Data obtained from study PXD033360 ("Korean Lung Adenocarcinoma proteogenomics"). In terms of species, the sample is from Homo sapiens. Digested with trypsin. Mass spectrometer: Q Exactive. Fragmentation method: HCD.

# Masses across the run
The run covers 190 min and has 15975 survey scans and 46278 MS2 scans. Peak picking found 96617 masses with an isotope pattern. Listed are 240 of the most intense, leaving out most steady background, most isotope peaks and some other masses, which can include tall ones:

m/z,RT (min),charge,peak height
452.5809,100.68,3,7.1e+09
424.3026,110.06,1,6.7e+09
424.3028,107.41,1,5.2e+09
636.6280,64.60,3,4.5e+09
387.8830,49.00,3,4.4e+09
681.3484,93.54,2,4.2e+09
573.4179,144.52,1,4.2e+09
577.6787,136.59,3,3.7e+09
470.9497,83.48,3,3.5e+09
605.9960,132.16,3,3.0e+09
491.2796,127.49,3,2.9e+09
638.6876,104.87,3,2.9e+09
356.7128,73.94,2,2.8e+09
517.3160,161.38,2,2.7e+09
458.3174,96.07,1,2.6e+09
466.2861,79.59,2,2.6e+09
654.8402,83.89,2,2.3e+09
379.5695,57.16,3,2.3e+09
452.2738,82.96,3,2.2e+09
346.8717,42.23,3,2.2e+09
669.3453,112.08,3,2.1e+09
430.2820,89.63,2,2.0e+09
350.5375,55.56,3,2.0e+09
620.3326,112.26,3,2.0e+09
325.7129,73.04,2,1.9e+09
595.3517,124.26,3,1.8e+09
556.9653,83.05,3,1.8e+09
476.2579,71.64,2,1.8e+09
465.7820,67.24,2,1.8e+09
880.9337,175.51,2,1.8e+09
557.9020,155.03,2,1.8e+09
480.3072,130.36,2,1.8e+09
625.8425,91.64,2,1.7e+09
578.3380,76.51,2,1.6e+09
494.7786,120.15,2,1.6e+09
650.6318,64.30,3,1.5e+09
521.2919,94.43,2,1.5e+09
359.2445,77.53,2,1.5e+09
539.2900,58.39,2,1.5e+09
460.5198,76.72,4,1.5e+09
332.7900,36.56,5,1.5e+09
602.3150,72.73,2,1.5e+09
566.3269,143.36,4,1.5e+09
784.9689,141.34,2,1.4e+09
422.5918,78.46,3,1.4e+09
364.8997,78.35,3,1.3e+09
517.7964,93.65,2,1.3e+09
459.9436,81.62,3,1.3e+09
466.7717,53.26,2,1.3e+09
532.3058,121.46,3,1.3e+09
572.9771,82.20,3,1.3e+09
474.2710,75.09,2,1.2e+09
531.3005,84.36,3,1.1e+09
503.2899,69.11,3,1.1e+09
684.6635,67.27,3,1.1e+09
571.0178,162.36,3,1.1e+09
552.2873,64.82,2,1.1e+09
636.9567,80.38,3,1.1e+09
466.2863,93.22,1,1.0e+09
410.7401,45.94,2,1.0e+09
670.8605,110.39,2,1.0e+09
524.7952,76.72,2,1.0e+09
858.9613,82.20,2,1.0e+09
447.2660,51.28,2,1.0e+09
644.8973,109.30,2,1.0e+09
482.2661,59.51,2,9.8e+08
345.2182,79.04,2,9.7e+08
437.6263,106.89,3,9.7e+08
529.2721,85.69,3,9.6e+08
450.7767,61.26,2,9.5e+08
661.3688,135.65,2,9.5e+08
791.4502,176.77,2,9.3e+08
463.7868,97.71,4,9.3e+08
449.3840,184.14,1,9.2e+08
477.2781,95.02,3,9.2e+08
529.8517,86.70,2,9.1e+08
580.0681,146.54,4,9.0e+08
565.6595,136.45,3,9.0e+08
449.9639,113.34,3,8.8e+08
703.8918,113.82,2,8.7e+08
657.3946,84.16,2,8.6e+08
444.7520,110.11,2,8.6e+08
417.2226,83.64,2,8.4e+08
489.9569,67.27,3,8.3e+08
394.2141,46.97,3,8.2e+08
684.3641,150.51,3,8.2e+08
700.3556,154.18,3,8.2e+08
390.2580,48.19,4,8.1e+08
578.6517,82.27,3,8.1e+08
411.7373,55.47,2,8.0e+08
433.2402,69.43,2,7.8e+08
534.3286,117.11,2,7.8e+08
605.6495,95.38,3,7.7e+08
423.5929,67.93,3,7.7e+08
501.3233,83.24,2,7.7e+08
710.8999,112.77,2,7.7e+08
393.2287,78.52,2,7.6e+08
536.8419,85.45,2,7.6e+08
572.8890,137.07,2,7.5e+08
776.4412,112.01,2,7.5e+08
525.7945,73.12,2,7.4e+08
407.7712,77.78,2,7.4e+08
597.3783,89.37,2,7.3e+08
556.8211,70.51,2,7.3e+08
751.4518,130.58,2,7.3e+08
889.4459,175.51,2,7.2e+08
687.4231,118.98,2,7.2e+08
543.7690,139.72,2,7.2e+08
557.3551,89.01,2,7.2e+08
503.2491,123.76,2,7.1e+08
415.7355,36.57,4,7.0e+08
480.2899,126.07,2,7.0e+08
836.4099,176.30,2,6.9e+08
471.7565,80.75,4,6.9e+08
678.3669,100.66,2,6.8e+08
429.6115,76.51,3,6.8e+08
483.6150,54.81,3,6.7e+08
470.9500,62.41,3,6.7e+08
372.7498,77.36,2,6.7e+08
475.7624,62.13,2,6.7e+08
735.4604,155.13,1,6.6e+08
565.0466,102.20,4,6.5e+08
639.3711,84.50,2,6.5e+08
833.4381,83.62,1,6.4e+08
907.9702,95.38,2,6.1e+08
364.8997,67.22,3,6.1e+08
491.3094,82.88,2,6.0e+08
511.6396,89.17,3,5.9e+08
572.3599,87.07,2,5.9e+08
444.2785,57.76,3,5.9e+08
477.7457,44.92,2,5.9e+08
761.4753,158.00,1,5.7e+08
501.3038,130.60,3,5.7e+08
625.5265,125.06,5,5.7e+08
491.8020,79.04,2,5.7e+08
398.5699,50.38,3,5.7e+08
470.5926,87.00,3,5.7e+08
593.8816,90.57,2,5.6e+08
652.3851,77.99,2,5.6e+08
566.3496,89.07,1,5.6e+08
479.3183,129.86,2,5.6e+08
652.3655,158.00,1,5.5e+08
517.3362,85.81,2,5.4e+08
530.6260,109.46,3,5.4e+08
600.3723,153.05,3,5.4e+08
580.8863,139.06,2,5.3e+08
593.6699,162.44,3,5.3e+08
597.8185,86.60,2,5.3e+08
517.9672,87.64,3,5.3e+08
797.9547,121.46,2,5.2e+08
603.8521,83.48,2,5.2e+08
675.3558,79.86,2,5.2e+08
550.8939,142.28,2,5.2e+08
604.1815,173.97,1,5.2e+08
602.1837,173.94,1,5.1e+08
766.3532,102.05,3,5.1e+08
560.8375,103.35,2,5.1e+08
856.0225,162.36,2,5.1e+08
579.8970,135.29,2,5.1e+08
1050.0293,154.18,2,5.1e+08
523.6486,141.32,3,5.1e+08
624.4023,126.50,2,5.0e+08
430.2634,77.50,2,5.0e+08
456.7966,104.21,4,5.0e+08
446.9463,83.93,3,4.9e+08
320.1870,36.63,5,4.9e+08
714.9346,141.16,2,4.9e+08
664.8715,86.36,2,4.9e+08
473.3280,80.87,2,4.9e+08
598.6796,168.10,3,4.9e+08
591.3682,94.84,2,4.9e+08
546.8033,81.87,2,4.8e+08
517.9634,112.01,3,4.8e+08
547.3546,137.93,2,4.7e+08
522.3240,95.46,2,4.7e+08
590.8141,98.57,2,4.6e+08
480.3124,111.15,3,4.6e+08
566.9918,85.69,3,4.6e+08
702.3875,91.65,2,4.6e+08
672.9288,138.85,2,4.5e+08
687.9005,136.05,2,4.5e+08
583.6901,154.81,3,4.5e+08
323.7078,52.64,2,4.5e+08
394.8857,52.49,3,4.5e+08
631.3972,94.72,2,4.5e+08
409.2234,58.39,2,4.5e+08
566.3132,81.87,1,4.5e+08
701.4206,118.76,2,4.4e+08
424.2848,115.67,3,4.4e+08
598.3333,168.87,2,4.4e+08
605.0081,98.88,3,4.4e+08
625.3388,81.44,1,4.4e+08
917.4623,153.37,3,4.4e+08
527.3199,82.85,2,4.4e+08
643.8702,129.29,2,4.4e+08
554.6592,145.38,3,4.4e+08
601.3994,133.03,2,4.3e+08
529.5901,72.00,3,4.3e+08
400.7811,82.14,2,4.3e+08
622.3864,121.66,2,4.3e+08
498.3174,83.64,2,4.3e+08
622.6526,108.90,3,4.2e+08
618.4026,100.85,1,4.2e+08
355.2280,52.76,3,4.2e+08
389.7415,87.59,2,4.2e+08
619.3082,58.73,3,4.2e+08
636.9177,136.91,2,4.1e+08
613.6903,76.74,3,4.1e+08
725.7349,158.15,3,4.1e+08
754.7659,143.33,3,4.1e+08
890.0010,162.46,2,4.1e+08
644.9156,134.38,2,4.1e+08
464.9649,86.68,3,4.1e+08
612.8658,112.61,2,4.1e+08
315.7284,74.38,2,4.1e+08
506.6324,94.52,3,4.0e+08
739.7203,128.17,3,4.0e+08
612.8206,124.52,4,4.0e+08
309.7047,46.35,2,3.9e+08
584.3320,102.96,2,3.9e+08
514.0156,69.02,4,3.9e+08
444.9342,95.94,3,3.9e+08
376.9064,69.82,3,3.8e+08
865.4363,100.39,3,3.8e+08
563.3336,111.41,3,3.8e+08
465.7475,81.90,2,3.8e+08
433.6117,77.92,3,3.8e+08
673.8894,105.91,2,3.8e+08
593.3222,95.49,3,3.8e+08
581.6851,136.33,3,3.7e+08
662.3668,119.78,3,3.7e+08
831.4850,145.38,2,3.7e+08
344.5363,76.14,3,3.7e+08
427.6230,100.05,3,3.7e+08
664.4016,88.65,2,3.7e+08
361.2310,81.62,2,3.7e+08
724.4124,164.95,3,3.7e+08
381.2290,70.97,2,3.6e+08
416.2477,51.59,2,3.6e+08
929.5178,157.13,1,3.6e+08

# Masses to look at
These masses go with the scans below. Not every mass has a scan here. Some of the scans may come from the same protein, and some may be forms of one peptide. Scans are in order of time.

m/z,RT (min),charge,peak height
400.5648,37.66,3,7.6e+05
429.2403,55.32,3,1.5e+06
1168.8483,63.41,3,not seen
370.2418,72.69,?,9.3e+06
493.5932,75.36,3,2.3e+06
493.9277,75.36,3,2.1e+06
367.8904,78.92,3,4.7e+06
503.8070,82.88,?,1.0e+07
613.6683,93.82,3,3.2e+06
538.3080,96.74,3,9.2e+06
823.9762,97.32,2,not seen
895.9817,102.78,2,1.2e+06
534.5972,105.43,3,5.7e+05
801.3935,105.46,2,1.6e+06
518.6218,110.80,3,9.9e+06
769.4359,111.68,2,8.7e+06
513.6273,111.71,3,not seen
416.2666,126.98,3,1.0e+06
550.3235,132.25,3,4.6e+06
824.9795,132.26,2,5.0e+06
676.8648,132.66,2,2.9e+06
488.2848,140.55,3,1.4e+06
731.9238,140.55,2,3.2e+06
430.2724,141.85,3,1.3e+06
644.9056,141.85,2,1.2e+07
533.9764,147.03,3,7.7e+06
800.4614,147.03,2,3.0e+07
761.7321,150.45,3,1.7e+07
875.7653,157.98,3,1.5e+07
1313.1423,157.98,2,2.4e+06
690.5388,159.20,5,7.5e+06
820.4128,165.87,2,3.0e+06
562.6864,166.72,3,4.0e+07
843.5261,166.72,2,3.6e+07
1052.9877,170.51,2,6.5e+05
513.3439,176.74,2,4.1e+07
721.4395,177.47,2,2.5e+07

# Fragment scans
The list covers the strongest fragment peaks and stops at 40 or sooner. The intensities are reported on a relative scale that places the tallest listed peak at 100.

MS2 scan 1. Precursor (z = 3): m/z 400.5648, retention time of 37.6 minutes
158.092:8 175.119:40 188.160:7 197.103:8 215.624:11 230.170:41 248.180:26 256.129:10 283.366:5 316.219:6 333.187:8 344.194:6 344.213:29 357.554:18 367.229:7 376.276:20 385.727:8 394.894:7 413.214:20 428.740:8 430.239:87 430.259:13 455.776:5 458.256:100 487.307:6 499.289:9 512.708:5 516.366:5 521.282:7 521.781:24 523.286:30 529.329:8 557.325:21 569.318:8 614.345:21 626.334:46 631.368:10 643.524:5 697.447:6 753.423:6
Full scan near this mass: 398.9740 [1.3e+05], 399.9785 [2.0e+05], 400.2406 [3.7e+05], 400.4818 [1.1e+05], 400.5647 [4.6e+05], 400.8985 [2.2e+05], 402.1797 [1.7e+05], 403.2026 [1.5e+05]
Peaks accounted for:
mz,ion
175.119,y1 +R
333.187,y3 +AS
430.239,y4 +P
215.624,y4^2+
428.740,y8^2+
344.213,b1 +[TMT6plex]-N
458.256,b2 +N
557.325,b3 +V
614.345,b4 +G
385.727,b5^2+ +R
158.092,y1-NH3
413.214,y4-NH3
569.318,y5-NH3
626.334,y6-NH3
753.423,b5-NH3
316.219,a1
430.259,a2
529.329,a3
394.894,parent-NH3^3+
256.129,int PAS
230.170,whole tag
Candidate: [TMT6plex]-NNVGRPASR (confident)
From: Mitogen-activated protein kinase kinase kinase 4 (MAP3K4, Q9Y6R4)

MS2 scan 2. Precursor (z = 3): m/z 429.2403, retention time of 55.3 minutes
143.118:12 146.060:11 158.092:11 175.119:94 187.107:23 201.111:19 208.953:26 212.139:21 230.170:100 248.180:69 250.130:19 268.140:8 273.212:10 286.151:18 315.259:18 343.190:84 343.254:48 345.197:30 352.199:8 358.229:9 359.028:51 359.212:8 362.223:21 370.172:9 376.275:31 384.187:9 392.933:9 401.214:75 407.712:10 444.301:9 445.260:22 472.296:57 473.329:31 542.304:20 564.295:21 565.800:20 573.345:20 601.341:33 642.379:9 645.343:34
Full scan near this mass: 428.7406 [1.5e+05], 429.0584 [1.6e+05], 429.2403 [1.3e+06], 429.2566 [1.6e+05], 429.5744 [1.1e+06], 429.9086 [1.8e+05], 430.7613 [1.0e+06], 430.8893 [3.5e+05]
Peaks accounted for:
mz,ion
175.119,y1 +R
401.214,y3 +PE
201.111,y3^2+
343.190,y5^2+ +QR
407.712,y6^2+ +E
343.254,b1 +[TMT6plex]-L
472.296,b2 +E
601.341,b3 +E
158.092,y1-NH3
286.151,y2-H2O
384.187,y3-NH3
315.259,a1
444.301,a2
573.345,a3
230.170,whole tag
Candidate: [TMT6plex]-LEEQRPER (probable)
From: Translationally-controlled tumor protein (TPT1, P13693) (or a close relative)

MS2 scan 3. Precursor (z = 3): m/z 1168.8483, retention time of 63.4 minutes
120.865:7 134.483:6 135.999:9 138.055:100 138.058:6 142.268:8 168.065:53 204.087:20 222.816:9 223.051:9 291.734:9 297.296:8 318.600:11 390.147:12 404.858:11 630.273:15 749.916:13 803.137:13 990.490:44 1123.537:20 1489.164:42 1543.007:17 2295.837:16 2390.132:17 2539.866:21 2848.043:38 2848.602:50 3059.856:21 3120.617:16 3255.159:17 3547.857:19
Peaks accounted for: no ion series assigned
Candidate: unassigned

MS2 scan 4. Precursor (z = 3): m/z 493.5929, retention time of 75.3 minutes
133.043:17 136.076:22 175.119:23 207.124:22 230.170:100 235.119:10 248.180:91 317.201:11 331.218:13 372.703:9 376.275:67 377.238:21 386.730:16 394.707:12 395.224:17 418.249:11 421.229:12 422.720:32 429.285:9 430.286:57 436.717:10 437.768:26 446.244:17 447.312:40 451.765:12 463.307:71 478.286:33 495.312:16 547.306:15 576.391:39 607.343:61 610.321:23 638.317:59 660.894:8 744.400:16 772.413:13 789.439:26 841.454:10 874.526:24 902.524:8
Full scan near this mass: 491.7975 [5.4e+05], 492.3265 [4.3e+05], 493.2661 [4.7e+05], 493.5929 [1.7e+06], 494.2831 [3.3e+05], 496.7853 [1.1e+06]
Peaks accounted for:
mz,ion
376.275,y1 +K[TMT6plex]
447.312,y2 +A
607.343,y3 +C[Carbamidomethyl]
744.400,y4 +H
372.703,y4^2+
841.454,y5 +P
421.229,y5^2+
377.238,b1 +[TMT6plex]-F
478.286,b2 +T
638.317,b3 +C[Carbamidomethyl]
436.717,b5^2+ +PH
430.286,y2-NH3
610.321,a3
133.043,imm(C(cam))
230.170,whole tag
Candidate: [TMT6plex]-FTC[Carbamidomethyl]PHC[Carbamidomethyl]AK[TMT6plex] (confident)
From: Zinc finger and BTB domain-containing protein 4 (ZBTB4, Q9P1Z0)

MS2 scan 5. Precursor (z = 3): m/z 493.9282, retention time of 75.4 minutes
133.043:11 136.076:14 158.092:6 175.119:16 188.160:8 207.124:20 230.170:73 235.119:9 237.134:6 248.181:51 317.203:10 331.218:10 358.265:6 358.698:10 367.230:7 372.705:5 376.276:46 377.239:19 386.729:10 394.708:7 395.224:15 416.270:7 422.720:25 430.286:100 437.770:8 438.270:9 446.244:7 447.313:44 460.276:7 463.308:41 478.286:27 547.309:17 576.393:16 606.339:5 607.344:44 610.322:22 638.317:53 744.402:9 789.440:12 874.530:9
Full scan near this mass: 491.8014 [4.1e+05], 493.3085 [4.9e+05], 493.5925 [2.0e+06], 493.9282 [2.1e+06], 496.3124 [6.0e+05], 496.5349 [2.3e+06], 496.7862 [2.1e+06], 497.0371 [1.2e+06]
Peaks accounted for:
mz,ion
376.276,y1 +K[TMT6plex]
447.313,y2 +A
607.344,y3 +C[Carbamidomethyl]
744.402,y4 +H
372.705,y4^2+
377.239,b1 +[TMT6plex]-F
478.286,b2 +T
638.317,b3 +C[Carbamidomethyl]
358.265,y1-H2O
430.286,y2-NH3
460.276,b2-H2O
610.322,a3
207.124,int PH-CO
235.119,int PH
133.043,imm(C(cam))
230.170,whole tag
Candidate: [TMT6plex]-FTC[Carbamidomethyl]PHC[Carbamidomethyl]AK[TMT6plex] at M+1 (confident)
From: Zinc finger and BTB domain-containing protein 4 (ZBTB4, Q9P1Z0)

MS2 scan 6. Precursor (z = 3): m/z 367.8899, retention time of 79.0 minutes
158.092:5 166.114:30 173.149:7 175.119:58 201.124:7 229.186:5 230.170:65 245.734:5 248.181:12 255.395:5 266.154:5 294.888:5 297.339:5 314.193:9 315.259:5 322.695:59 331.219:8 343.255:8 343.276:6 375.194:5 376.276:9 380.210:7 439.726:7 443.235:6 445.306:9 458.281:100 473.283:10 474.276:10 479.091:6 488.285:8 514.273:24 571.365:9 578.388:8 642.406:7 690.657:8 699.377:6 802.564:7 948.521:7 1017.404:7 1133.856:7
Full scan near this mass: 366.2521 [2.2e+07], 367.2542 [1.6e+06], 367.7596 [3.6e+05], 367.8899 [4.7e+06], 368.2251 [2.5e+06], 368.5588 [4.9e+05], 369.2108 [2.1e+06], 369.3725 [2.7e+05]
Peaks accounted for:
mz,ion
175.119,y1 +R
331.219,y2 +R
166.114,y2^2+
266.154,y4^2+ +AE
322.695,y5^2+ +L
380.210,y6^2+ +D
343.255,b1 +[TMT6plex]-I
458.281,b2 +D
571.365,b3 +L
642.406,b4 +A
158.092,y1-NH3
314.193,y2-NH3
443.235,y3-NH3
514.273,y4-NH3
315.259,a1
230.170,whole tag
Candidate: [TMT6plex]-IDLAERR (confident)
From: Ras-related protein Rab-30 (RAB30, Q15771)

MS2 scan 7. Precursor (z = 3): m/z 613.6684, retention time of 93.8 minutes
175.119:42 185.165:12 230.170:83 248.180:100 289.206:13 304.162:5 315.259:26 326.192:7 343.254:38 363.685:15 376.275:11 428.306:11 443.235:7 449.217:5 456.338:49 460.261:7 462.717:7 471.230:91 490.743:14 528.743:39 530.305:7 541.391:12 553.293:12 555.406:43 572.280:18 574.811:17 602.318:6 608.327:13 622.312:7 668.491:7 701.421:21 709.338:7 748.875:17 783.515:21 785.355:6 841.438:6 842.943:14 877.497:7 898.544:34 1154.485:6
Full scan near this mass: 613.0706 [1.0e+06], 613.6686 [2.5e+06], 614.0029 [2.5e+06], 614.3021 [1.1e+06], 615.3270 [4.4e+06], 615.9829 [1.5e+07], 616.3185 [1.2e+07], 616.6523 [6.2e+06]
Peaks accounted for:
mz,ion
175.119,y1 +R
304.162,y2 +E
460.261,y3 +R
363.685,y5^2+ +HE
471.230,y7^2+ +TN
528.743,y8^2+ +D
748.875,y12^2+
343.254,b1 +[TMT6plex]-I
456.338,b2 +L
555.406,b3 +V
668.491,b4 +L
783.515,b5 +D
898.544,b6 +D
443.235,y3-NH3
572.280,y4-NH3
709.338,y5-NH3
462.717,y7-NH3^2+
1154.485,y9-NH3
315.259,a1
230.170,whole tag
Candidate: [TMT6plex]-ILVLDDTNHERER (confident)
From: 2',3'-cyclic-nucleotide 3'-phosphodiesterase (CNP, P09543)

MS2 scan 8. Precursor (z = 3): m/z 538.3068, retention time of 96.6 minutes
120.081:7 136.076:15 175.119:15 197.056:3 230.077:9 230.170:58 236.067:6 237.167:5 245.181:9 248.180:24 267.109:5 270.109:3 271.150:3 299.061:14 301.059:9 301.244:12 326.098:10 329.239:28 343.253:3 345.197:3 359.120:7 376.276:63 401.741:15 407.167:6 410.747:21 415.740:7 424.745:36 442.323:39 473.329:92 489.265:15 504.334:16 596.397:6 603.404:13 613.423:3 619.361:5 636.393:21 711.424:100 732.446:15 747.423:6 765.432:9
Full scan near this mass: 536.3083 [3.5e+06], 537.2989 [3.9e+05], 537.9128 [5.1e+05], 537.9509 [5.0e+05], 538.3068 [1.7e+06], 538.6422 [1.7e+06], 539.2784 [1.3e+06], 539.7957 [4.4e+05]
Peaks accounted for:
mz,ion
376.276,y1 +K[TMT6plex]
473.329,y2 +P
237.167,y2^2+
636.393,y3 +Y
765.432,y4 +E
329.239,b1 +[TMT6plex]-V
442.323,b2 +L
596.397,b4 +PG
711.424,b5 +D
424.745,b6^2+ +H
489.265,b7^2+ +E
619.361,y3-NH3
747.423,y4-H2O
415.740,b6-H2O^2+
301.244,a1
267.109,int HE
270.109,int PGD
407.167,int PGDH
136.076,imm(Y)
230.170,whole tag
Candidate: [TMT6plex]-VLPGDHEYPK[TMT6plex] (confident)
From: Trafficking protein particle complex subunit 11 (TRAPPC11, Q7Z392)

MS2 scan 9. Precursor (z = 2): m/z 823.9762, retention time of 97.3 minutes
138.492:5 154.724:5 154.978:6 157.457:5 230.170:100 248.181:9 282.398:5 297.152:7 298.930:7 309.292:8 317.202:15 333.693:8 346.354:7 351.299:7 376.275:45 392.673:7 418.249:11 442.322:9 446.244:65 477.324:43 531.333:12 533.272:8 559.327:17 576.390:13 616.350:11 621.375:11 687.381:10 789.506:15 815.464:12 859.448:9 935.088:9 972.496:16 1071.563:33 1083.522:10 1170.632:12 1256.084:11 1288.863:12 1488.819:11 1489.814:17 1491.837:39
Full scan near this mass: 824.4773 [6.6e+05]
Peaks accounted for:
mz,ion
376.275,y1 +K[TMT6plex]
477.324,y2 +T
576.390,y3 +V
789.506,y6 +GGV
317.202,b1 +[TMT6plex]-S
446.244,b2 +E
559.327,b3 +L
616.350,b4 +G
687.381,b5 +A
972.496,b9
1071.563,b10 +V
1170.632,b11 +V
418.249,a2
531.333,a3
815.464,parent-NH3^2+
230.170,whole tag
Candidate: [TMT6plex]-SELGAGNGGVVTK[TMT6plex] (confident)
From: Dual specificity mitogen-activated protein kinase kinase 2 (MAP2K2, P36507)

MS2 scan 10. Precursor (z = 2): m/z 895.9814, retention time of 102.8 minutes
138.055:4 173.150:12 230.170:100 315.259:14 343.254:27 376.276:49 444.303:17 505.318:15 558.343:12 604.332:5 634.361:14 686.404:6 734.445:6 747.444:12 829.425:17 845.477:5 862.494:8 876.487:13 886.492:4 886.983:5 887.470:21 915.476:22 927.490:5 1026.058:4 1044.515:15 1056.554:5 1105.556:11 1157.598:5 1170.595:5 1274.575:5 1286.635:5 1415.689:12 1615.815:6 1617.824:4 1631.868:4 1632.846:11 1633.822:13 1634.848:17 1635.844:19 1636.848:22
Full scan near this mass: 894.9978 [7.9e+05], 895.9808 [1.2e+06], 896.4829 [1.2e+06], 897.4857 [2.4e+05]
Peaks accounted for:
mz,ion
376.276,y1 +K[TMT6plex]
505.318,y2 +E
634.361,y3 +E
747.444,y4 +L
876.487,y5 +E
1105.556,y7 +ND
343.254,b1 +[TMT6plex]-L
444.303,b2 +T
558.343,b3 +N
686.404,b4 +Q
915.476,b6 +ND
1044.515,b7 +E
1157.598,b8 +L
1286.635,b9 +E
1415.689,b10 +E
315.259,a1
886.983,parent-H2O^2+
887.470,parent-NH3^2+
230.170,whole tag
Candidate: [TMT6plex]-LTNQNDELEEK[TMT6plex] (confident)
From: TATA element modulatory factor (TMF1, P82094)

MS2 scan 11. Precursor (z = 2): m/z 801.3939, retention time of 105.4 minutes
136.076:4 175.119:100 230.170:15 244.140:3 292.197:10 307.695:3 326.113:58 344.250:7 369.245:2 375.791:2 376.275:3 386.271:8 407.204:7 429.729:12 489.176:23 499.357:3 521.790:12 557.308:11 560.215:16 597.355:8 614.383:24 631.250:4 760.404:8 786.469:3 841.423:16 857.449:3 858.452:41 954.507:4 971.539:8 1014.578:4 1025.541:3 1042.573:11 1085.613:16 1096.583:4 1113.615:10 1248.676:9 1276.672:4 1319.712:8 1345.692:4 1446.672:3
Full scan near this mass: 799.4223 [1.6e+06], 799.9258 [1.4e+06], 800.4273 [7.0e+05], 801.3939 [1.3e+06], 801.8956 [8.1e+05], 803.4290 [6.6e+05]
Peaks accounted for:
mz,ion
175.119,y1 +R
326.113,y2 +C[Trioxidation]
489.176,y3 +Y
560.215,y4 +A
631.250,y5 +A
386.271,b1 +[TMT6plex]-R
499.357,b2 +L
614.383,b3 +D
858.452,b5 +ED
429.729,b5^2+
971.539,b6 +L
1042.573,b7 +A
521.790,b7^2+
1113.615,b8 +A
557.308,b8^2+
1276.672,b9 +Y
597.355,b3-NH3
841.423,b5-NH3
954.507,b6-NH3
1025.541,b7-NH3
1096.583,b8-NH3
1014.578,a7
1085.613,a8
1248.676,a9
136.076,imm(Y)
230.170,whole tag
Candidate: [TMT6plex]-RLDEDLAAYC[Trioxidation]R (probable)
From: 2',3'-cyclic-nucleotide 3'-phosphodiesterase (CNP, P09543)

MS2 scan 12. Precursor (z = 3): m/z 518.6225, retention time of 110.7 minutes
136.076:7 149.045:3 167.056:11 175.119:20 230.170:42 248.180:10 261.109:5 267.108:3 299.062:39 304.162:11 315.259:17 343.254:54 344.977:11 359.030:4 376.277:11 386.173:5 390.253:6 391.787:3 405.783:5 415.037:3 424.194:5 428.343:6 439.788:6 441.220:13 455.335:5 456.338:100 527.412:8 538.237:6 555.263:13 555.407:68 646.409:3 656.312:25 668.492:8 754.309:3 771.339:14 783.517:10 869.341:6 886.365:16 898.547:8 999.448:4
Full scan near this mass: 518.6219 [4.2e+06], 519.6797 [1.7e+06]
Against scan 7, this peptide measures about 285.14 Da lighter. Recurring here: that scan's b1, b2, b3, b4, b5, b6, y1 and y2. Shifted by that mass, divided by the ion's charge: scan 7's y8^2+ to 386.173 (y6^2+ here).
Peaks accounted for:
mz,ion
175.119,y1 +R
304.162,y2 +E
441.220,y3 +H
555.263,y4 +N
656.312,y5 +T
771.339,y6 +D
386.173,y6^2+
886.365,y7 +D
999.448,y8 +L
343.254,b1 +[TMT6plex]-I
456.338,b2 +L
555.407,b3 +V
668.492,b4 +L
783.517,b5 +D
898.547,b6 +D
424.194,y3-NH3
538.237,y4-NH3
754.309,y6-NH3
869.341,y7-NH3
315.259,a1
428.343,a2
527.412,a3
267.108,int HE
230.170,whole tag
Candidate: [TMT6plex]-ILVLDDTNHER (confident)
From: 2',3'-cyclic-nucleotide 3'-phosphodiesterase (CNP, P09543)

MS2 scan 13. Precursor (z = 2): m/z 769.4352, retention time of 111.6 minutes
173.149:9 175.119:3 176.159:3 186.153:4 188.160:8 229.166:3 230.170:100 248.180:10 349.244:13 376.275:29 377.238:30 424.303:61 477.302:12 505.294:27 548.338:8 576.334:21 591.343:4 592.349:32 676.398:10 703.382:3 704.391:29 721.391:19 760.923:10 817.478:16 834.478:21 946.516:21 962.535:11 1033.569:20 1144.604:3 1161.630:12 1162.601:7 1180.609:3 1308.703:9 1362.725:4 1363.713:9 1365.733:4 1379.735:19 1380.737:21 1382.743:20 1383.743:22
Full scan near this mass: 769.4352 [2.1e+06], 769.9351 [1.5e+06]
Peaks accounted for:
mz,ion
376.275,y1 +K[TMT6plex]
592.349,y3 +SE
721.391,y4 +E
834.478,y5 +L
962.535,y6 +Q
1161.630,y8 +QA
377.238,b1 +[TMT6plex]-F
505.294,b2 +Q
576.334,b3 +A
704.391,b4 +Q
817.478,b5 +L
946.516,b6 +E
1162.601,b8 +SE
703.382,y4-H2O
349.244,a1
477.302,a2
548.338,a3
676.398,a4
760.923,parent-NH3^2+
230.170,whole tag
Candidate: [TMT6plex]-FQAQLESEK[TMT6plex] (confident)
From: TATA element modulatory factor (TMF1, P82094)

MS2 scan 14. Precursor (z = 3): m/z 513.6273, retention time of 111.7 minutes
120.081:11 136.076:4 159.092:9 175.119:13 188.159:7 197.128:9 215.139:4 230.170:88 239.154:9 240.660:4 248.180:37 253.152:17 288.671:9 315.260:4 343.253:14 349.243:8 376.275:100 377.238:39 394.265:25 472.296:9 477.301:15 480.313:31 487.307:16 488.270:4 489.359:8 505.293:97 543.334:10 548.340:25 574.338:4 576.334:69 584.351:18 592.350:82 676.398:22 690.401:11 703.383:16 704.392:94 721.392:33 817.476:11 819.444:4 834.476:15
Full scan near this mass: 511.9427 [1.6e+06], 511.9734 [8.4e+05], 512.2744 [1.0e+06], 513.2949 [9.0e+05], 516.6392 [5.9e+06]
Peaks accounted for:
mz,ion
376.275,y1 +K[TMT6plex]
592.350,y3 +SE
721.392,y4 +E
834.476,y5 +L
377.238,b1 +[TMT6plex]-F
505.293,b2 +Q
576.334,b3 +A
704.392,b4 +Q
817.476,b5 +L
487.307,y2-H2O
574.338,y3-H2O
703.383,y4-H2O
488.270,b2-NH3
349.243,a1
477.301,a2
548.340,a3
676.398,a4
120.081,imm(F)
230.170,whole tag
Candidate: [TMT6plex]-FQAQLESEK[TMT6plex] at M+1 (confident)
From: TATA element modulatory factor (TMF1, P82094)

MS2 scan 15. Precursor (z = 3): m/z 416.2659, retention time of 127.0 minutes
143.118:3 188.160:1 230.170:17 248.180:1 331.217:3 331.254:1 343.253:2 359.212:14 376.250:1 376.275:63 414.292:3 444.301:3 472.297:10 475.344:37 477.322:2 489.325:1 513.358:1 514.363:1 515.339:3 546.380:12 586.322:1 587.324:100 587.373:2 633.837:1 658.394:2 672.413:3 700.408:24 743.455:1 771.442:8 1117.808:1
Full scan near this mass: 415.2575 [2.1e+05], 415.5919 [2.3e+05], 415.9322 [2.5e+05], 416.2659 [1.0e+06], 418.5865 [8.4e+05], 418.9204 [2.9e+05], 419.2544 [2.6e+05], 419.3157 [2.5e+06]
Peaks accounted for:
mz,ion
376.275,y1 +K[TMT6plex]
475.344,y2 +V
546.380,y3 +A
359.212,b1 +[TMT6plex]-E
472.297,b2 +L
587.324,b3 +D
700.408,b4 +L
771.442,b5 +A
331.217,a1
444.301,a2
672.413,a4
743.455,a5
230.170,whole tag
Candidate: [TMT6plex]-ELDLAVK[TMT6plex] at M+1 (confident)
From: Tetratricopeptide repeat protein 38 (TTC38, Q5R3I4)

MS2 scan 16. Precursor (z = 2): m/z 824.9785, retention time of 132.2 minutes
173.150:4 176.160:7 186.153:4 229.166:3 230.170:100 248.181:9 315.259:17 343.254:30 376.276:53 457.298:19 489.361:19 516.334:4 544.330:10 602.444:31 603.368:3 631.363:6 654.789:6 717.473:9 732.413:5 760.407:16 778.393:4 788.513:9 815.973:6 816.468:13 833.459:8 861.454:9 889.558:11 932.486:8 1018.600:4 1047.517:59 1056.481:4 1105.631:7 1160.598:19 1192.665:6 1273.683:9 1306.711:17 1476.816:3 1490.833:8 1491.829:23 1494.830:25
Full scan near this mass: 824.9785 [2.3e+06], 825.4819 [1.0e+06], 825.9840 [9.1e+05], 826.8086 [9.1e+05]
Peaks accounted for:
mz,ion
376.276,y1 +K[TMT6plex]
489.361,y2 +L
602.444,y3 +L
717.473,y4 +D
788.513,y5 +A
889.558,y6 +T
1018.600,y7 +E
1105.631,y8 +S
1192.665,y9 +S
1306.711,y10 +N
343.254,b1 +[TMT6plex]-L
457.298,b2 +N
544.330,b3 +S
631.363,b4 +S
760.407,b5 +E
861.454,b6 +T
932.486,b7 +A
1047.517,b8 +D
1160.598,b9 +L
1273.683,b10 +L
315.259,a1
516.334,a3
603.368,a4
732.413,a5
833.459,a6
815.973,parent-H2O^2+
816.468,parent-NH3^2+
230.170,whole tag
Candidate: [TMT6plex]-LNSSETADLLK[TMT6plex] (confident)
From: TATA element modulatory factor (TMF1, P82094)

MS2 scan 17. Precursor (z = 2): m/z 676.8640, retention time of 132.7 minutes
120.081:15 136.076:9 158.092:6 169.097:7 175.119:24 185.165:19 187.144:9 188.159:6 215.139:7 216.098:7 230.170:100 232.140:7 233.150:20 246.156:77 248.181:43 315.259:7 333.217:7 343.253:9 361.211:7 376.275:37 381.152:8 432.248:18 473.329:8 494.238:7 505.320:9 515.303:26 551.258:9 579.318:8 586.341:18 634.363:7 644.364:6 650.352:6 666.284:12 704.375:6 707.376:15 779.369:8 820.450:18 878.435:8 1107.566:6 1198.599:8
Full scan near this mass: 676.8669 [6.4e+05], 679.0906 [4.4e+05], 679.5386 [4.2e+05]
Peaks accounted for:
mz,ion
175.119,y1 +R
246.156,y2 +A
361.211,b1 +[TMT6plex]-M
432.248,b2 +A
579.318,b3 +F
650.352,b4 +A
707.376,b5 +G
1107.566,b9
158.092,y1-NH3
333.217,a1
120.081,imm(F)
230.170,whole tag
Candidate: [TMT6plex]-MAFAGLTADAR (confident)
From: Proteasome subunit alpha type-7 (PSMA7, O14818) (or a close relative)

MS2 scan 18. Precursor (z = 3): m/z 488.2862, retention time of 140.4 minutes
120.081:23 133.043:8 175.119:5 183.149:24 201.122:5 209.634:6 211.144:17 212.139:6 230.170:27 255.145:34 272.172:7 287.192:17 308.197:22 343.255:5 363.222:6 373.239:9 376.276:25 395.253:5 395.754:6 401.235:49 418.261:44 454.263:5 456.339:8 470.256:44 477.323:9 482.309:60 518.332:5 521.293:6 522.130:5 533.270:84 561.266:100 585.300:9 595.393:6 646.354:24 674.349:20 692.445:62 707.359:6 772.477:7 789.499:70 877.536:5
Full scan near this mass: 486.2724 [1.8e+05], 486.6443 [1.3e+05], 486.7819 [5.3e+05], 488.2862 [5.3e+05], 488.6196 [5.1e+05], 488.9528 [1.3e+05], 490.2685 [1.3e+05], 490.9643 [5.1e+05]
Peaks accounted for:
mz,ion
175.119,y1 +R
272.172,y2 +P
482.309,y4 +PL
595.393,y5 +L
692.445,y6 +P
789.499,y7 +P
395.253,y7^2+
287.192,b1 +[TMT6plex]-G
401.235,b2 +N
561.266,b3 +C[Carbamidomethyl]
674.349,b4 +L
255.145,y2-NH3
772.477,y7-NH3
373.239,a2
533.270,a3
646.354,a4
183.149,int LP-CO
211.144,int LP
308.197,int LPP
518.332,int PPLPL
133.043,imm(C(cam))
230.170,whole tag
Candidate: [TMT6plex]-GNC[Carbamidomethyl]LPPLPLPR (confident)
From: Large ribosomal subunit protein bL17m (MRPL17, Q9NRX2)

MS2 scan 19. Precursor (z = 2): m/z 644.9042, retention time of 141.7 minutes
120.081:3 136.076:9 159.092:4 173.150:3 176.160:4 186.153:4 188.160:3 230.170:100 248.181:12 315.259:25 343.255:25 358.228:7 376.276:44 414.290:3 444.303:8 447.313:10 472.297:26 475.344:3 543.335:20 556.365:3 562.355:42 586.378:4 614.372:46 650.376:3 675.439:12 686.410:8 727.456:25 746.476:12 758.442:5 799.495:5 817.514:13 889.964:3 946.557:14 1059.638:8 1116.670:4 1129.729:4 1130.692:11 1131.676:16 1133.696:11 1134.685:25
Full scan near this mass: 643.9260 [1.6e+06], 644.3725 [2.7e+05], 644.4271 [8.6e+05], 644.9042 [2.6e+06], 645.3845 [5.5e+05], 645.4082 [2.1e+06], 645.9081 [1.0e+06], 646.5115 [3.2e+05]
Peaks accounted for:
mz,ion
376.276,y1 +K[TMT6plex]
562.355,y2 +W
675.439,y3 +I
746.476,y4 +A
817.514,y5 +A
946.557,y6 +E
343.255,b1 +[TMT6plex]-I
472.297,b2 +E
543.335,b3 +A
614.372,b4 +A
727.456,b5 +I
315.259,a1
444.303,a2
586.378,a4
159.092,imm(W)
230.170,whole tag
Candidate: [TMT6plex]-IEAAIWK[TMT6plex] (confident)
From: Large ribosomal subunit protein bL19m (MRPL19, P49406)

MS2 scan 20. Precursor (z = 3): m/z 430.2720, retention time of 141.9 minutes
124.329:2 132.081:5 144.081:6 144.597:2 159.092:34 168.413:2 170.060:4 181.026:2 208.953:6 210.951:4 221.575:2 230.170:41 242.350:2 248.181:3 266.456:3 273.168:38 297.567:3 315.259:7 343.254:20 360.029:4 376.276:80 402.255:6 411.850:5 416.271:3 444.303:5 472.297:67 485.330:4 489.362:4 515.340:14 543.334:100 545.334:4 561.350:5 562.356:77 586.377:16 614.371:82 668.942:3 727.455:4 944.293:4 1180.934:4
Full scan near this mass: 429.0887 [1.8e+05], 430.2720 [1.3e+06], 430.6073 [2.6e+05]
Same neutral mass as scan 19, in a different charge state and at about the same time. Shared peaks include that scan's b1, b2, b3, b4, b5, y1 and y2.
Peaks accounted for:
mz,ion
376.276,y1 +K[TMT6plex]
562.356,y2 +W
343.254,b1 +[TMT6plex]-I
472.297,b2 +E
543.334,b3 +A
614.371,b4 +A
727.455,b5 +I
545.334,y2-NH3
273.168,y2-NH3^2+
315.259,a1
444.303,a2
515.340,a3
586.377,a4
159.092,imm(W)
230.170,whole tag
Candidate: [TMT6plex]-IEAAIWK[TMT6plex] (confident)
From: Large ribosomal subunit protein bL19m (MRPL19, P49406)

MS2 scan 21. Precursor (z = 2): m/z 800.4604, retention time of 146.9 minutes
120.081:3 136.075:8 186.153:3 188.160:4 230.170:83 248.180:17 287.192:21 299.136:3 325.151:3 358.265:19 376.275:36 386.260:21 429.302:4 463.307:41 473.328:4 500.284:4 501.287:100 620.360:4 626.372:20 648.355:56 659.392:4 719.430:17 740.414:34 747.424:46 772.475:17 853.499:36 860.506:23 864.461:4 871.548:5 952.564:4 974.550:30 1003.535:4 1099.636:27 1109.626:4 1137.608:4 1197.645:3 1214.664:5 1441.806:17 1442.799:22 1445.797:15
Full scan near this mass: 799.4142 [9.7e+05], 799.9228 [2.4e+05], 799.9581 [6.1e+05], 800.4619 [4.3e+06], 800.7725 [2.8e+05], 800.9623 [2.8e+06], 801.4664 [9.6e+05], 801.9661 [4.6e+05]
Peaks accounted for:
mz,ion
376.275,y1 +K[TMT6plex]
463.307,y2 +S
626.372,y3 +Y
740.414,y4 +N
853.499,y5 +L
952.564,y6 +V
1099.636,y7 +F
1214.664,y8 +D
287.192,b1 +[TMT6plex]-G
386.260,b2 +V
501.287,b3 +D
648.355,b4 +F
747.424,b5 +V
860.506,b6 +L
974.550,b7 +N
1137.608,b8 +Y
1197.645,y8-NH3
358.265,a2
620.360,a4
719.430,a5
1109.626,a8
120.081,imm(F)
136.075,imm(Y)
230.170,whole tag
Candidate: [TMT6plex]-GVDFVLNYSK[TMT6plex] (confident)
From: Polyunsaturated fatty acid 5-lipoxygenase (ALOX5, P09917)

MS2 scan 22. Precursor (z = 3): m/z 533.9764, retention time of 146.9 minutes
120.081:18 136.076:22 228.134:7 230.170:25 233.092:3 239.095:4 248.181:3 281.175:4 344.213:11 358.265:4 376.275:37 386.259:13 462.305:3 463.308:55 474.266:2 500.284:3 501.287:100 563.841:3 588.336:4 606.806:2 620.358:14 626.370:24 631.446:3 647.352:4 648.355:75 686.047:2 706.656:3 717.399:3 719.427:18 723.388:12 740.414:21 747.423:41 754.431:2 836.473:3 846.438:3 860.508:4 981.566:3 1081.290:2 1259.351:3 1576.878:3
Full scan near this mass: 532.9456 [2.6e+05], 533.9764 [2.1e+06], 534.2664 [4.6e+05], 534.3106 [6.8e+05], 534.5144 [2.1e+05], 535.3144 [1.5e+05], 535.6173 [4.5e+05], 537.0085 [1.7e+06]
The same neutral mass as scan 21, in a different charge state and at about the same time. The peaks in common include scan 21's b3, b4, b5, b6, y1, y2, y3 and y4.
Peaks accounted for:
mz,ion
376.275,y1 +K[TMT6plex]
463.308,y2 +S
626.370,y3 +Y
740.414,y4 +N
386.259,b2 +[TMT6plex]-GV
501.287,b3 +D
648.355,b4 +F
747.423,b5 +V
860.508,b6 +L
723.388,y4-NH3
836.473,y5-NH3
358.265,a2
620.358,a4
719.427,a5
228.134,int LN
120.081,imm(F)
136.076,imm(Y)
230.170,whole tag
Candidate: [TMT6plex]-GVDFVLNYSK[TMT6plex] (confident)
From: Polyunsaturated fatty acid 5-lipoxygenase (ALOX5, P09917)

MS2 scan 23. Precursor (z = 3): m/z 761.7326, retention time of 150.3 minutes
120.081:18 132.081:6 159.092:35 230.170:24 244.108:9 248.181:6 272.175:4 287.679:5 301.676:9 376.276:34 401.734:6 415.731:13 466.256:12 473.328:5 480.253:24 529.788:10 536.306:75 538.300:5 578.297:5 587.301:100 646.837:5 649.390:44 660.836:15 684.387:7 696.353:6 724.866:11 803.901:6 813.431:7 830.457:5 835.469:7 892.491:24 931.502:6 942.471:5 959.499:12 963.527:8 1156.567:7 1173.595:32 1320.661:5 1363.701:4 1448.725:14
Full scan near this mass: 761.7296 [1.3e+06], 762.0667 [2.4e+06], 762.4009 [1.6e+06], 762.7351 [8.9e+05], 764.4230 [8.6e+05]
Peaks accounted for:
mz,ion
376.276,y1 +K[TMT6plex]
536.306,y2 +C[Carbamidomethyl]
649.390,y3 +L
835.469,y4 +W
892.491,y5 +G
963.527,y6 +A
301.676,b3^2+ +[TMT6plex]-RSE
830.457,b5 +VE
415.731,b5^2+
959.499,b6 +E
480.253,b6^2+
529.788,b7^2+ +V
1173.595,b8 +D
587.301,b8^2+
1320.661,b9 +F
660.836,b9^2+
696.353,b10^2+ +A
1448.725,b11 +G
724.866,b11^2+
684.387,b4-NH3
813.431,b5-NH3
942.471,b6-NH3
1156.567,b8-NH3
578.297,b8-H2O^2+
931.502,a6
244.108,int GW
120.081,imm(F)
159.092,imm(W)
230.170,whole tag
Candidate: [TMT6plex]-RSEVEEVDFAGWLC[Carbamidomethyl]K[TMT6plex] (confident)
From: Dual specificity mitogen-activated protein kinase kinase 2 (MAP2K2, P36507)

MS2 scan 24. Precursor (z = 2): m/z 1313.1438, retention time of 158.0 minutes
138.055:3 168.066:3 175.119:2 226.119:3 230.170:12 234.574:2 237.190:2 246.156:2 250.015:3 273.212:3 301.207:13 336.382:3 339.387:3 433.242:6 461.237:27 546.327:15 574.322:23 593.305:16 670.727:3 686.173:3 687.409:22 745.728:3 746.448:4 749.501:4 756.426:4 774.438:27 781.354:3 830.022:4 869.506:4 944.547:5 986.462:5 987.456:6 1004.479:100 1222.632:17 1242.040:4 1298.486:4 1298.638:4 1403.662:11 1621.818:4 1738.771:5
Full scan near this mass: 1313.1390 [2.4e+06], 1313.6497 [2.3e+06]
Peaks accounted for:
mz,ion
175.119,y1 +R
246.156,y2 +A
593.305,y5 +AEF
1004.479,y9
1403.662,y13
1738.771,y16 +GYD
301.207,b1 +[TMT6plex]-A
461.237,b2 +C[Carbamidomethyl]
574.322,b3 +L
687.409,b4 +I
774.438,b5 +S
944.547,b7 +LG
1222.632,b9 +YD
1621.818,b13
986.462,y9-H2O
987.456,y9-NH3
756.426,b5-H2O
869.506,b6-H2O
273.212,a1
433.242,a2
546.327,a3
746.448,a5
226.119,int PQ
230.170,whole tag
Candidate: [TMT6plex]-AC[Carbamidomethyl]LISLGYDIGNDPQGEAEFAR (confident)
From: Alpha-actinin-1 (ACTN1, P12814)

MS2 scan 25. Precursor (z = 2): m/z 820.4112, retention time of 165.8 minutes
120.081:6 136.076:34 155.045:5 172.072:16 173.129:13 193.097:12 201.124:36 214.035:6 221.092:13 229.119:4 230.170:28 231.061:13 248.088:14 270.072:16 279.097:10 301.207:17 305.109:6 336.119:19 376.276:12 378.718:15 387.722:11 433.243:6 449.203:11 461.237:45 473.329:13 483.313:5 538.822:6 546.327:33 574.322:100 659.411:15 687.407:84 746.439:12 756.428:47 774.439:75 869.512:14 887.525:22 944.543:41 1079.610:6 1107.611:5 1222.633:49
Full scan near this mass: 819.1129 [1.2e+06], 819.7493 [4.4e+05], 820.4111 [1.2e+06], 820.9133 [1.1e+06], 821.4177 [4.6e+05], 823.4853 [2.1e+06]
Against scan 24, this peptide measures about 985.47 Da lighter. Shared peaks include that scan's b1, b2, b3, b4, b5, b7 and b9.
Peaks accounted for:
mz,ion
248.088,y2 +ND
305.109,y3 +G
301.207,b1 +[TMT6plex]-A
461.237,b2 +C[Carbamidomethyl]
574.322,b3 +L
687.407,b4 +I
774.439,b5 +S
887.525,b6 +L
944.543,b7 +G
1107.611,b8 +Y
1222.633,b9 +D
231.061,y2-NH3
756.428,b5-H2O
869.512,b6-H2O
433.243,a2
546.327,a3
659.411,a4
746.439,a5
1079.610,a8
172.072,int GN
173.129,int IS-CO
193.097,int GY-CO
201.124,int IS
221.092,int GY
229.119,int DI
279.097,int YD
336.119,int GYD
449.203,int LGYD
136.076,imm(Y)
230.170,whole tag
Candidate: [TMT6plex]-AC[Carbamidomethyl]LISLGYDIGND (confident)
From: Alpha-actinin-1 (ACTN1, P12814)

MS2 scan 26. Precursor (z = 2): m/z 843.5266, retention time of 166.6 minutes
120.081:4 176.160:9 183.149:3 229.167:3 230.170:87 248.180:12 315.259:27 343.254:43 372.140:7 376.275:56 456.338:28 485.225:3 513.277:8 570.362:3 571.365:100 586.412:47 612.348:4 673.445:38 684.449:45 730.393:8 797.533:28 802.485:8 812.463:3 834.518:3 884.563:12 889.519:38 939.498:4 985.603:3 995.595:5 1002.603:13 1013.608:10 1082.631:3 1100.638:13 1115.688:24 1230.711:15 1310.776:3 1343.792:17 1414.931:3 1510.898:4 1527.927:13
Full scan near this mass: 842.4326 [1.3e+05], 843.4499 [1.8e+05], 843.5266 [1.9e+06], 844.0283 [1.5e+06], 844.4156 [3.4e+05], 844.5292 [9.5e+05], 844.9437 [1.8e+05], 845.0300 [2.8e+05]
Peaks accounted for:
mz,ion
376.275,y1 +K[TMT6plex]
586.412,y3 +PI
673.445,y4 +S
802.485,y5 +E
889.519,y6 +S
1002.603,y7 +I
1115.688,y8 +L
1230.711,y9 +D
1343.792,y10 +L
343.254,b1 +[TMT6plex]-I
456.338,b2 +L
571.365,b3 +D
684.449,b4 +L
797.533,b5 +I
884.563,b6 +S
1013.608,b7 +E
1100.638,b8 +S
1310.776,b10 +PI
995.595,b7-H2O
1082.631,b8-H2O
315.259,a1
834.518,parent-H2O^2+
230.170,whole tag
Candidate: [TMT6plex]-ILDLISESPIK[TMT6plex] (confident)
From: Heterogeneous nuclear ribonucleoprotein K (HNRNPK, P61978)

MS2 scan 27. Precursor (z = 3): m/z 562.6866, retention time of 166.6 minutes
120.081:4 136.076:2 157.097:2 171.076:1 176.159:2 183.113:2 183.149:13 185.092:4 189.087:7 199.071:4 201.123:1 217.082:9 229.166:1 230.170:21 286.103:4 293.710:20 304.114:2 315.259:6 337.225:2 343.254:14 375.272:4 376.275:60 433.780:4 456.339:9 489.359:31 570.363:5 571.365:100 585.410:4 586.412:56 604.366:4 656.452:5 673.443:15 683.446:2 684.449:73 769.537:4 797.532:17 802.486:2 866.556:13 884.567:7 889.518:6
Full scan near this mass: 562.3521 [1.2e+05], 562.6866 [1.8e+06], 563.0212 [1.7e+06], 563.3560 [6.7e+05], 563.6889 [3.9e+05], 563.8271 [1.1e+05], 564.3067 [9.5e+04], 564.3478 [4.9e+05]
The same neutral mass as scan 26, in a different charge state and at about the same time. Recurring here: that scan's b4, b5, b6, y1, y3, y4, y5 and y6.
Peaks accounted for:
mz,ion
376.275,y1 +K[TMT6plex]
489.359,y2 +I
586.412,y3 +P
293.710,y3^2+
673.443,y4 +S
337.225,y4^2+
802.486,y5 +E
889.518,y6 +S
343.254,b1 +[TMT6plex]-I
456.339,b2 +L
571.365,b3 +D
684.449,b4 +L
797.532,b5 +I
884.567,b6 +S
866.556,b6-H2O
315.259,a1
656.452,a4
769.537,a5
157.097,int SP-CO
183.113,int IS-H2O
185.092,int SP
189.087,int SE-CO
199.071,int SE-H2O
201.123,int IS
217.082,int SE
286.103,int SES-H2O
304.114,int SES
230.170,whole tag
Candidate: [TMT6plex]-ILDLISESPIK[TMT6plex] (confident)
From: Heterogeneous nuclear ribonucleoprotein K (HNRNPK, P61978)

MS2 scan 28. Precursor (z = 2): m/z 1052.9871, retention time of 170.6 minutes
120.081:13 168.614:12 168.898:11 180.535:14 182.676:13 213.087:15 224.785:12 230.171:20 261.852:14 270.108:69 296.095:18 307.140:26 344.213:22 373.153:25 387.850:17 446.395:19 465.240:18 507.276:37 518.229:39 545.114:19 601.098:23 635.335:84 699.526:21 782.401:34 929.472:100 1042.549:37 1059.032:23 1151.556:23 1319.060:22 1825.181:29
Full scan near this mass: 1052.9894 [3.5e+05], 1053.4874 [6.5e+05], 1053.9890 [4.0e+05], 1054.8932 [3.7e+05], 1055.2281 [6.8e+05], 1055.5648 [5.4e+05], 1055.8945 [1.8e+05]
Peaks accounted for:
mz,ion
518.229,y5
344.213,b1 +[TMT6plex]-N
507.276,b2 +Y
635.335,b3 +Q
782.401,b4 +F
929.472,b5 +F
1042.549,b6 +I
213.087,int PD
270.108,int PDG
120.081,imm(F)
230.171,whole tag
Candidate: [TMT6plex]-NYQFFIGENMNPDGMV (probable)
From: Translationally-controlled tumor protein (TPT1, P13693)

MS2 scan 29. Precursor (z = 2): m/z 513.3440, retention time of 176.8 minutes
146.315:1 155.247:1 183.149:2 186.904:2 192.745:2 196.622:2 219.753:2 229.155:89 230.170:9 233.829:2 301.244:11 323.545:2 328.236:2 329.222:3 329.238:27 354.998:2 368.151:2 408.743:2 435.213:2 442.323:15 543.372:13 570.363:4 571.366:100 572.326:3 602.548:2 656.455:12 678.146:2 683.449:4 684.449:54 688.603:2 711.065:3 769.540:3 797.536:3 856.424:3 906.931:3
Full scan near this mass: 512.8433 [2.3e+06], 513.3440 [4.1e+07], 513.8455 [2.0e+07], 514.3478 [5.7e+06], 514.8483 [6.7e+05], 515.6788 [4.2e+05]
Peaks accounted for:
mz,ion
229.155,y2 +LP
329.238,b1 +[TMT6plex]-V
442.323,b2 +L
571.366,b3 +E
684.449,b4 +L
797.536,b5 +L
301.244,a1
543.372,a3
656.455,a4
769.540,a5
230.170,whole tag
Candidate: [TMT6plex]-VLELLLP (probable)
From: Tetratricopeptide repeat protein 38 (TTC38, Q5R3I4)

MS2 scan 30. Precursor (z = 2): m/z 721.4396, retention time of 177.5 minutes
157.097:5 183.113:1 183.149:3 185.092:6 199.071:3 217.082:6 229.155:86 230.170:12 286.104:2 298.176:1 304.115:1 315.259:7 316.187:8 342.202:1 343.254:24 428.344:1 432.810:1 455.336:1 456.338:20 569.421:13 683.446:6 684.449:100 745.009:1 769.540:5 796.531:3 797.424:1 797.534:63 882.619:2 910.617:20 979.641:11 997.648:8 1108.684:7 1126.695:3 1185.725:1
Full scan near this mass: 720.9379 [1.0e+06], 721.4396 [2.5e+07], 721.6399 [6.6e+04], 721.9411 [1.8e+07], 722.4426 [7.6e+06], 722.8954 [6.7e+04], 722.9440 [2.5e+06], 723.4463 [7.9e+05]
Peaks accounted for:
mz,ion
229.155,y2 +PI
316.187,y3 +S
343.254,b1 +[TMT6plex]-I
456.338,b2 +I
569.421,b3 +L
684.449,b4 +D
797.534,b5 +L
910.617,b6 +I
997.648,b7 +S
1126.695,b8 +E
298.176,y3-H2O
979.641,b7-H2O
1108.684,b8-H2O
315.259,a1
428.344,a2
769.540,a5
882.619,a6
157.097,int SP-CO
185.092,int SP
199.071,int SE-H2O
217.082,int SE
286.104,int SES-H2O
304.115,int SES
342.202,int ILD
230.170,whole tag
Candidate: [TMT6plex]-IILDLISESPI (confident)
From: Heterogeneous nuclear ribonucleoprotein K (HNRNPK, P61978)

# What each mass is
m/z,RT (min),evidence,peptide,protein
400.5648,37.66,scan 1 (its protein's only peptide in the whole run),[TMT6plex]-NNVGRPASR,MAP3K4 (rests on one peptide)
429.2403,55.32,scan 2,[TMT6plex]-LEEQRPER,TPT1 (or a close relative)
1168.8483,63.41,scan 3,no label,-
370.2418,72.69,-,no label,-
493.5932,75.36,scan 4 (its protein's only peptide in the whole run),[TMT6plex]-FTC[Carbamidomethyl]PHC[Carbamidomethyl]AK[TMT6plex],ZBTB4 (rests on one peptide)
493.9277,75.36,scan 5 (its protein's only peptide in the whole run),[TMT6plex]-FTC[Carbamidomethyl]PHC[Carbamidomethyl]AK[TMT6plex] at M+1,ZBTB4 (rests on one peptide)
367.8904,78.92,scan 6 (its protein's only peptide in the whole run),[TMT6plex]-IDLAERR,RAB30 (rests on one peptide)
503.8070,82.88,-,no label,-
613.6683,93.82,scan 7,[TMT6plex]-ILVLDDTNHERER,CNP
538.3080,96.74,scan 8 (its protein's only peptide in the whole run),[TMT6plex]-VLPGDHEYPK[TMT6plex],TRAPPC11 (rests on one peptide)
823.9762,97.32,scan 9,[TMT6plex]-SELGAGNGGVVTK[TMT6plex],MAP2K2
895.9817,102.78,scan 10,[TMT6plex]-LTNQNDELEEK[TMT6plex],TMF1
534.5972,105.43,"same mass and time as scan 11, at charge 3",[TMT6plex]-RLDEDLAAYC[Trioxidation]R,CNP
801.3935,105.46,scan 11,[TMT6plex]-RLDEDLAAYC[Trioxidation]R,CNP
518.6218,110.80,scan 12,[TMT6plex]-ILVLDDTNHER,CNP
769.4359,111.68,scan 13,[TMT6plex]-FQAQLESEK[TMT6plex],TMF1
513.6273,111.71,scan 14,[TMT6plex]-FQAQLESEK[TMT6plex] at M+1,TMF1
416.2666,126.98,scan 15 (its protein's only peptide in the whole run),[TMT6plex]-ELDLAVK[TMT6plex] at M+1,TTC38 (rests on one peptide)
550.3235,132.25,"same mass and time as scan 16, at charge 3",[TMT6plex]-LNSSETADLLK[TMT6plex],TMF1
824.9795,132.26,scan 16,[TMT6plex]-LNSSETADLLK[TMT6plex],TMF1
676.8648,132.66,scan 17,[TMT6plex]-MAFAGLTADAR,PSMA7 (or a close relative)
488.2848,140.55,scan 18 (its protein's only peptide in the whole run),[TMT6plex]-GNC[Carbamidomethyl]LPPLPLPR,MRPL17 (rests on one peptide)
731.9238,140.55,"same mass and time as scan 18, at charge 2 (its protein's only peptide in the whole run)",[TMT6plex]-GNC[Carbamidomethyl]LPPLPLPR,MRPL17 (rests on one peptide)
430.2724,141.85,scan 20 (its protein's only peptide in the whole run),[TMT6plex]-IEAAIWK[TMT6plex],MRPL19 (rests on one peptide)
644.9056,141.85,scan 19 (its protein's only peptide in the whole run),[TMT6plex]-IEAAIWK[TMT6plex],MRPL19 (rests on one peptide)
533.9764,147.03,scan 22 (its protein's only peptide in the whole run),[TMT6plex]-GVDFVLNYSK[TMT6plex],ALOX5 (rests on one peptide)
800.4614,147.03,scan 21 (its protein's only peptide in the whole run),[TMT6plex]-GVDFVLNYSK[TMT6plex],ALOX5 (rests on one peptide)
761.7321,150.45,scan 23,[TMT6plex]-RSEVEEVDFAGWLC[Carbamidomethyl]K[TMT6plex],MAP2K2
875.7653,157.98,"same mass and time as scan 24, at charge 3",[TMT6plex]-AC[Carbamidomethyl]LISLGYDIGNDPQGEAEFAR,ACTN1
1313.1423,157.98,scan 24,[TMT6plex]-AC[Carbamidomethyl]LISLGYDIGNDPQGEAEFAR,ACTN1
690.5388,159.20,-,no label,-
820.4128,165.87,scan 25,[TMT6plex]-AC[Carbamidomethyl]LISLGYDIGND,ACTN1
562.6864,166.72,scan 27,[TMT6plex]-ILDLISESPIK[TMT6plex],HNRNPK
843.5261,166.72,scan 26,[TMT6plex]-ILDLISESPIK[TMT6plex],HNRNPK
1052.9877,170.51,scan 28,[TMT6plex]-NYQFFIGENMNPDGMV,TPT1
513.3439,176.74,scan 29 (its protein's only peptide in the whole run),[TMT6plex]-VLELLLP,TTC38 (rests on one peptide)
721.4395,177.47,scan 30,[TMT6plex]-IILDLISESPI,HNRNPK

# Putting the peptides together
- Scans 2 and 28: 2 peptides of Translationally-controlled tumor protein (TPT1, P13693). These scans cover residues 103-110 and 131-146 of its 172 residues. 1 of the peptides could also come from a close relative.
- Scans 7, 11 and 12: 3 peptides of 2',3'-cyclic-nucleotide 3'-phosphodiesterase (CNP, P09543). These scans cover residues 102-112 and 118-130 of its 421 residues.
- Scans 9 and 23: 2 peptides of Dual specificity mitogen-activated protein kinase kinase 2 (MAP2K2, P36507). These scans cover residues 76-88 and 371-385 of its 400 residues.
- Scans 10, 13, 14 and 16: 3 peptides of TATA element modulatory factor (TMF1, P82094). These scans cover residues 539-549, 845-853 and 1024-1034 of its 1093 residues.
- Scans 15 and 29: 2 peptides of Tetratricopeptide repeat protein 38 (TTC38, Q5R3I4). These scans cover residues 88-94 and 394-400 of its 469 residues.
- Scans 24 and 25: 2 peptides of Alpha-actinin-1 (ACTN1, P12814). These scans cover residues 773-794 of its 892 residues.
- Scans 26, 27 and 30: 2 peptides of Heterogeneous nuclear ribonucleoprotein K (HNRNPK, P61978). These scans cover residues 208-219 of its 463 residues.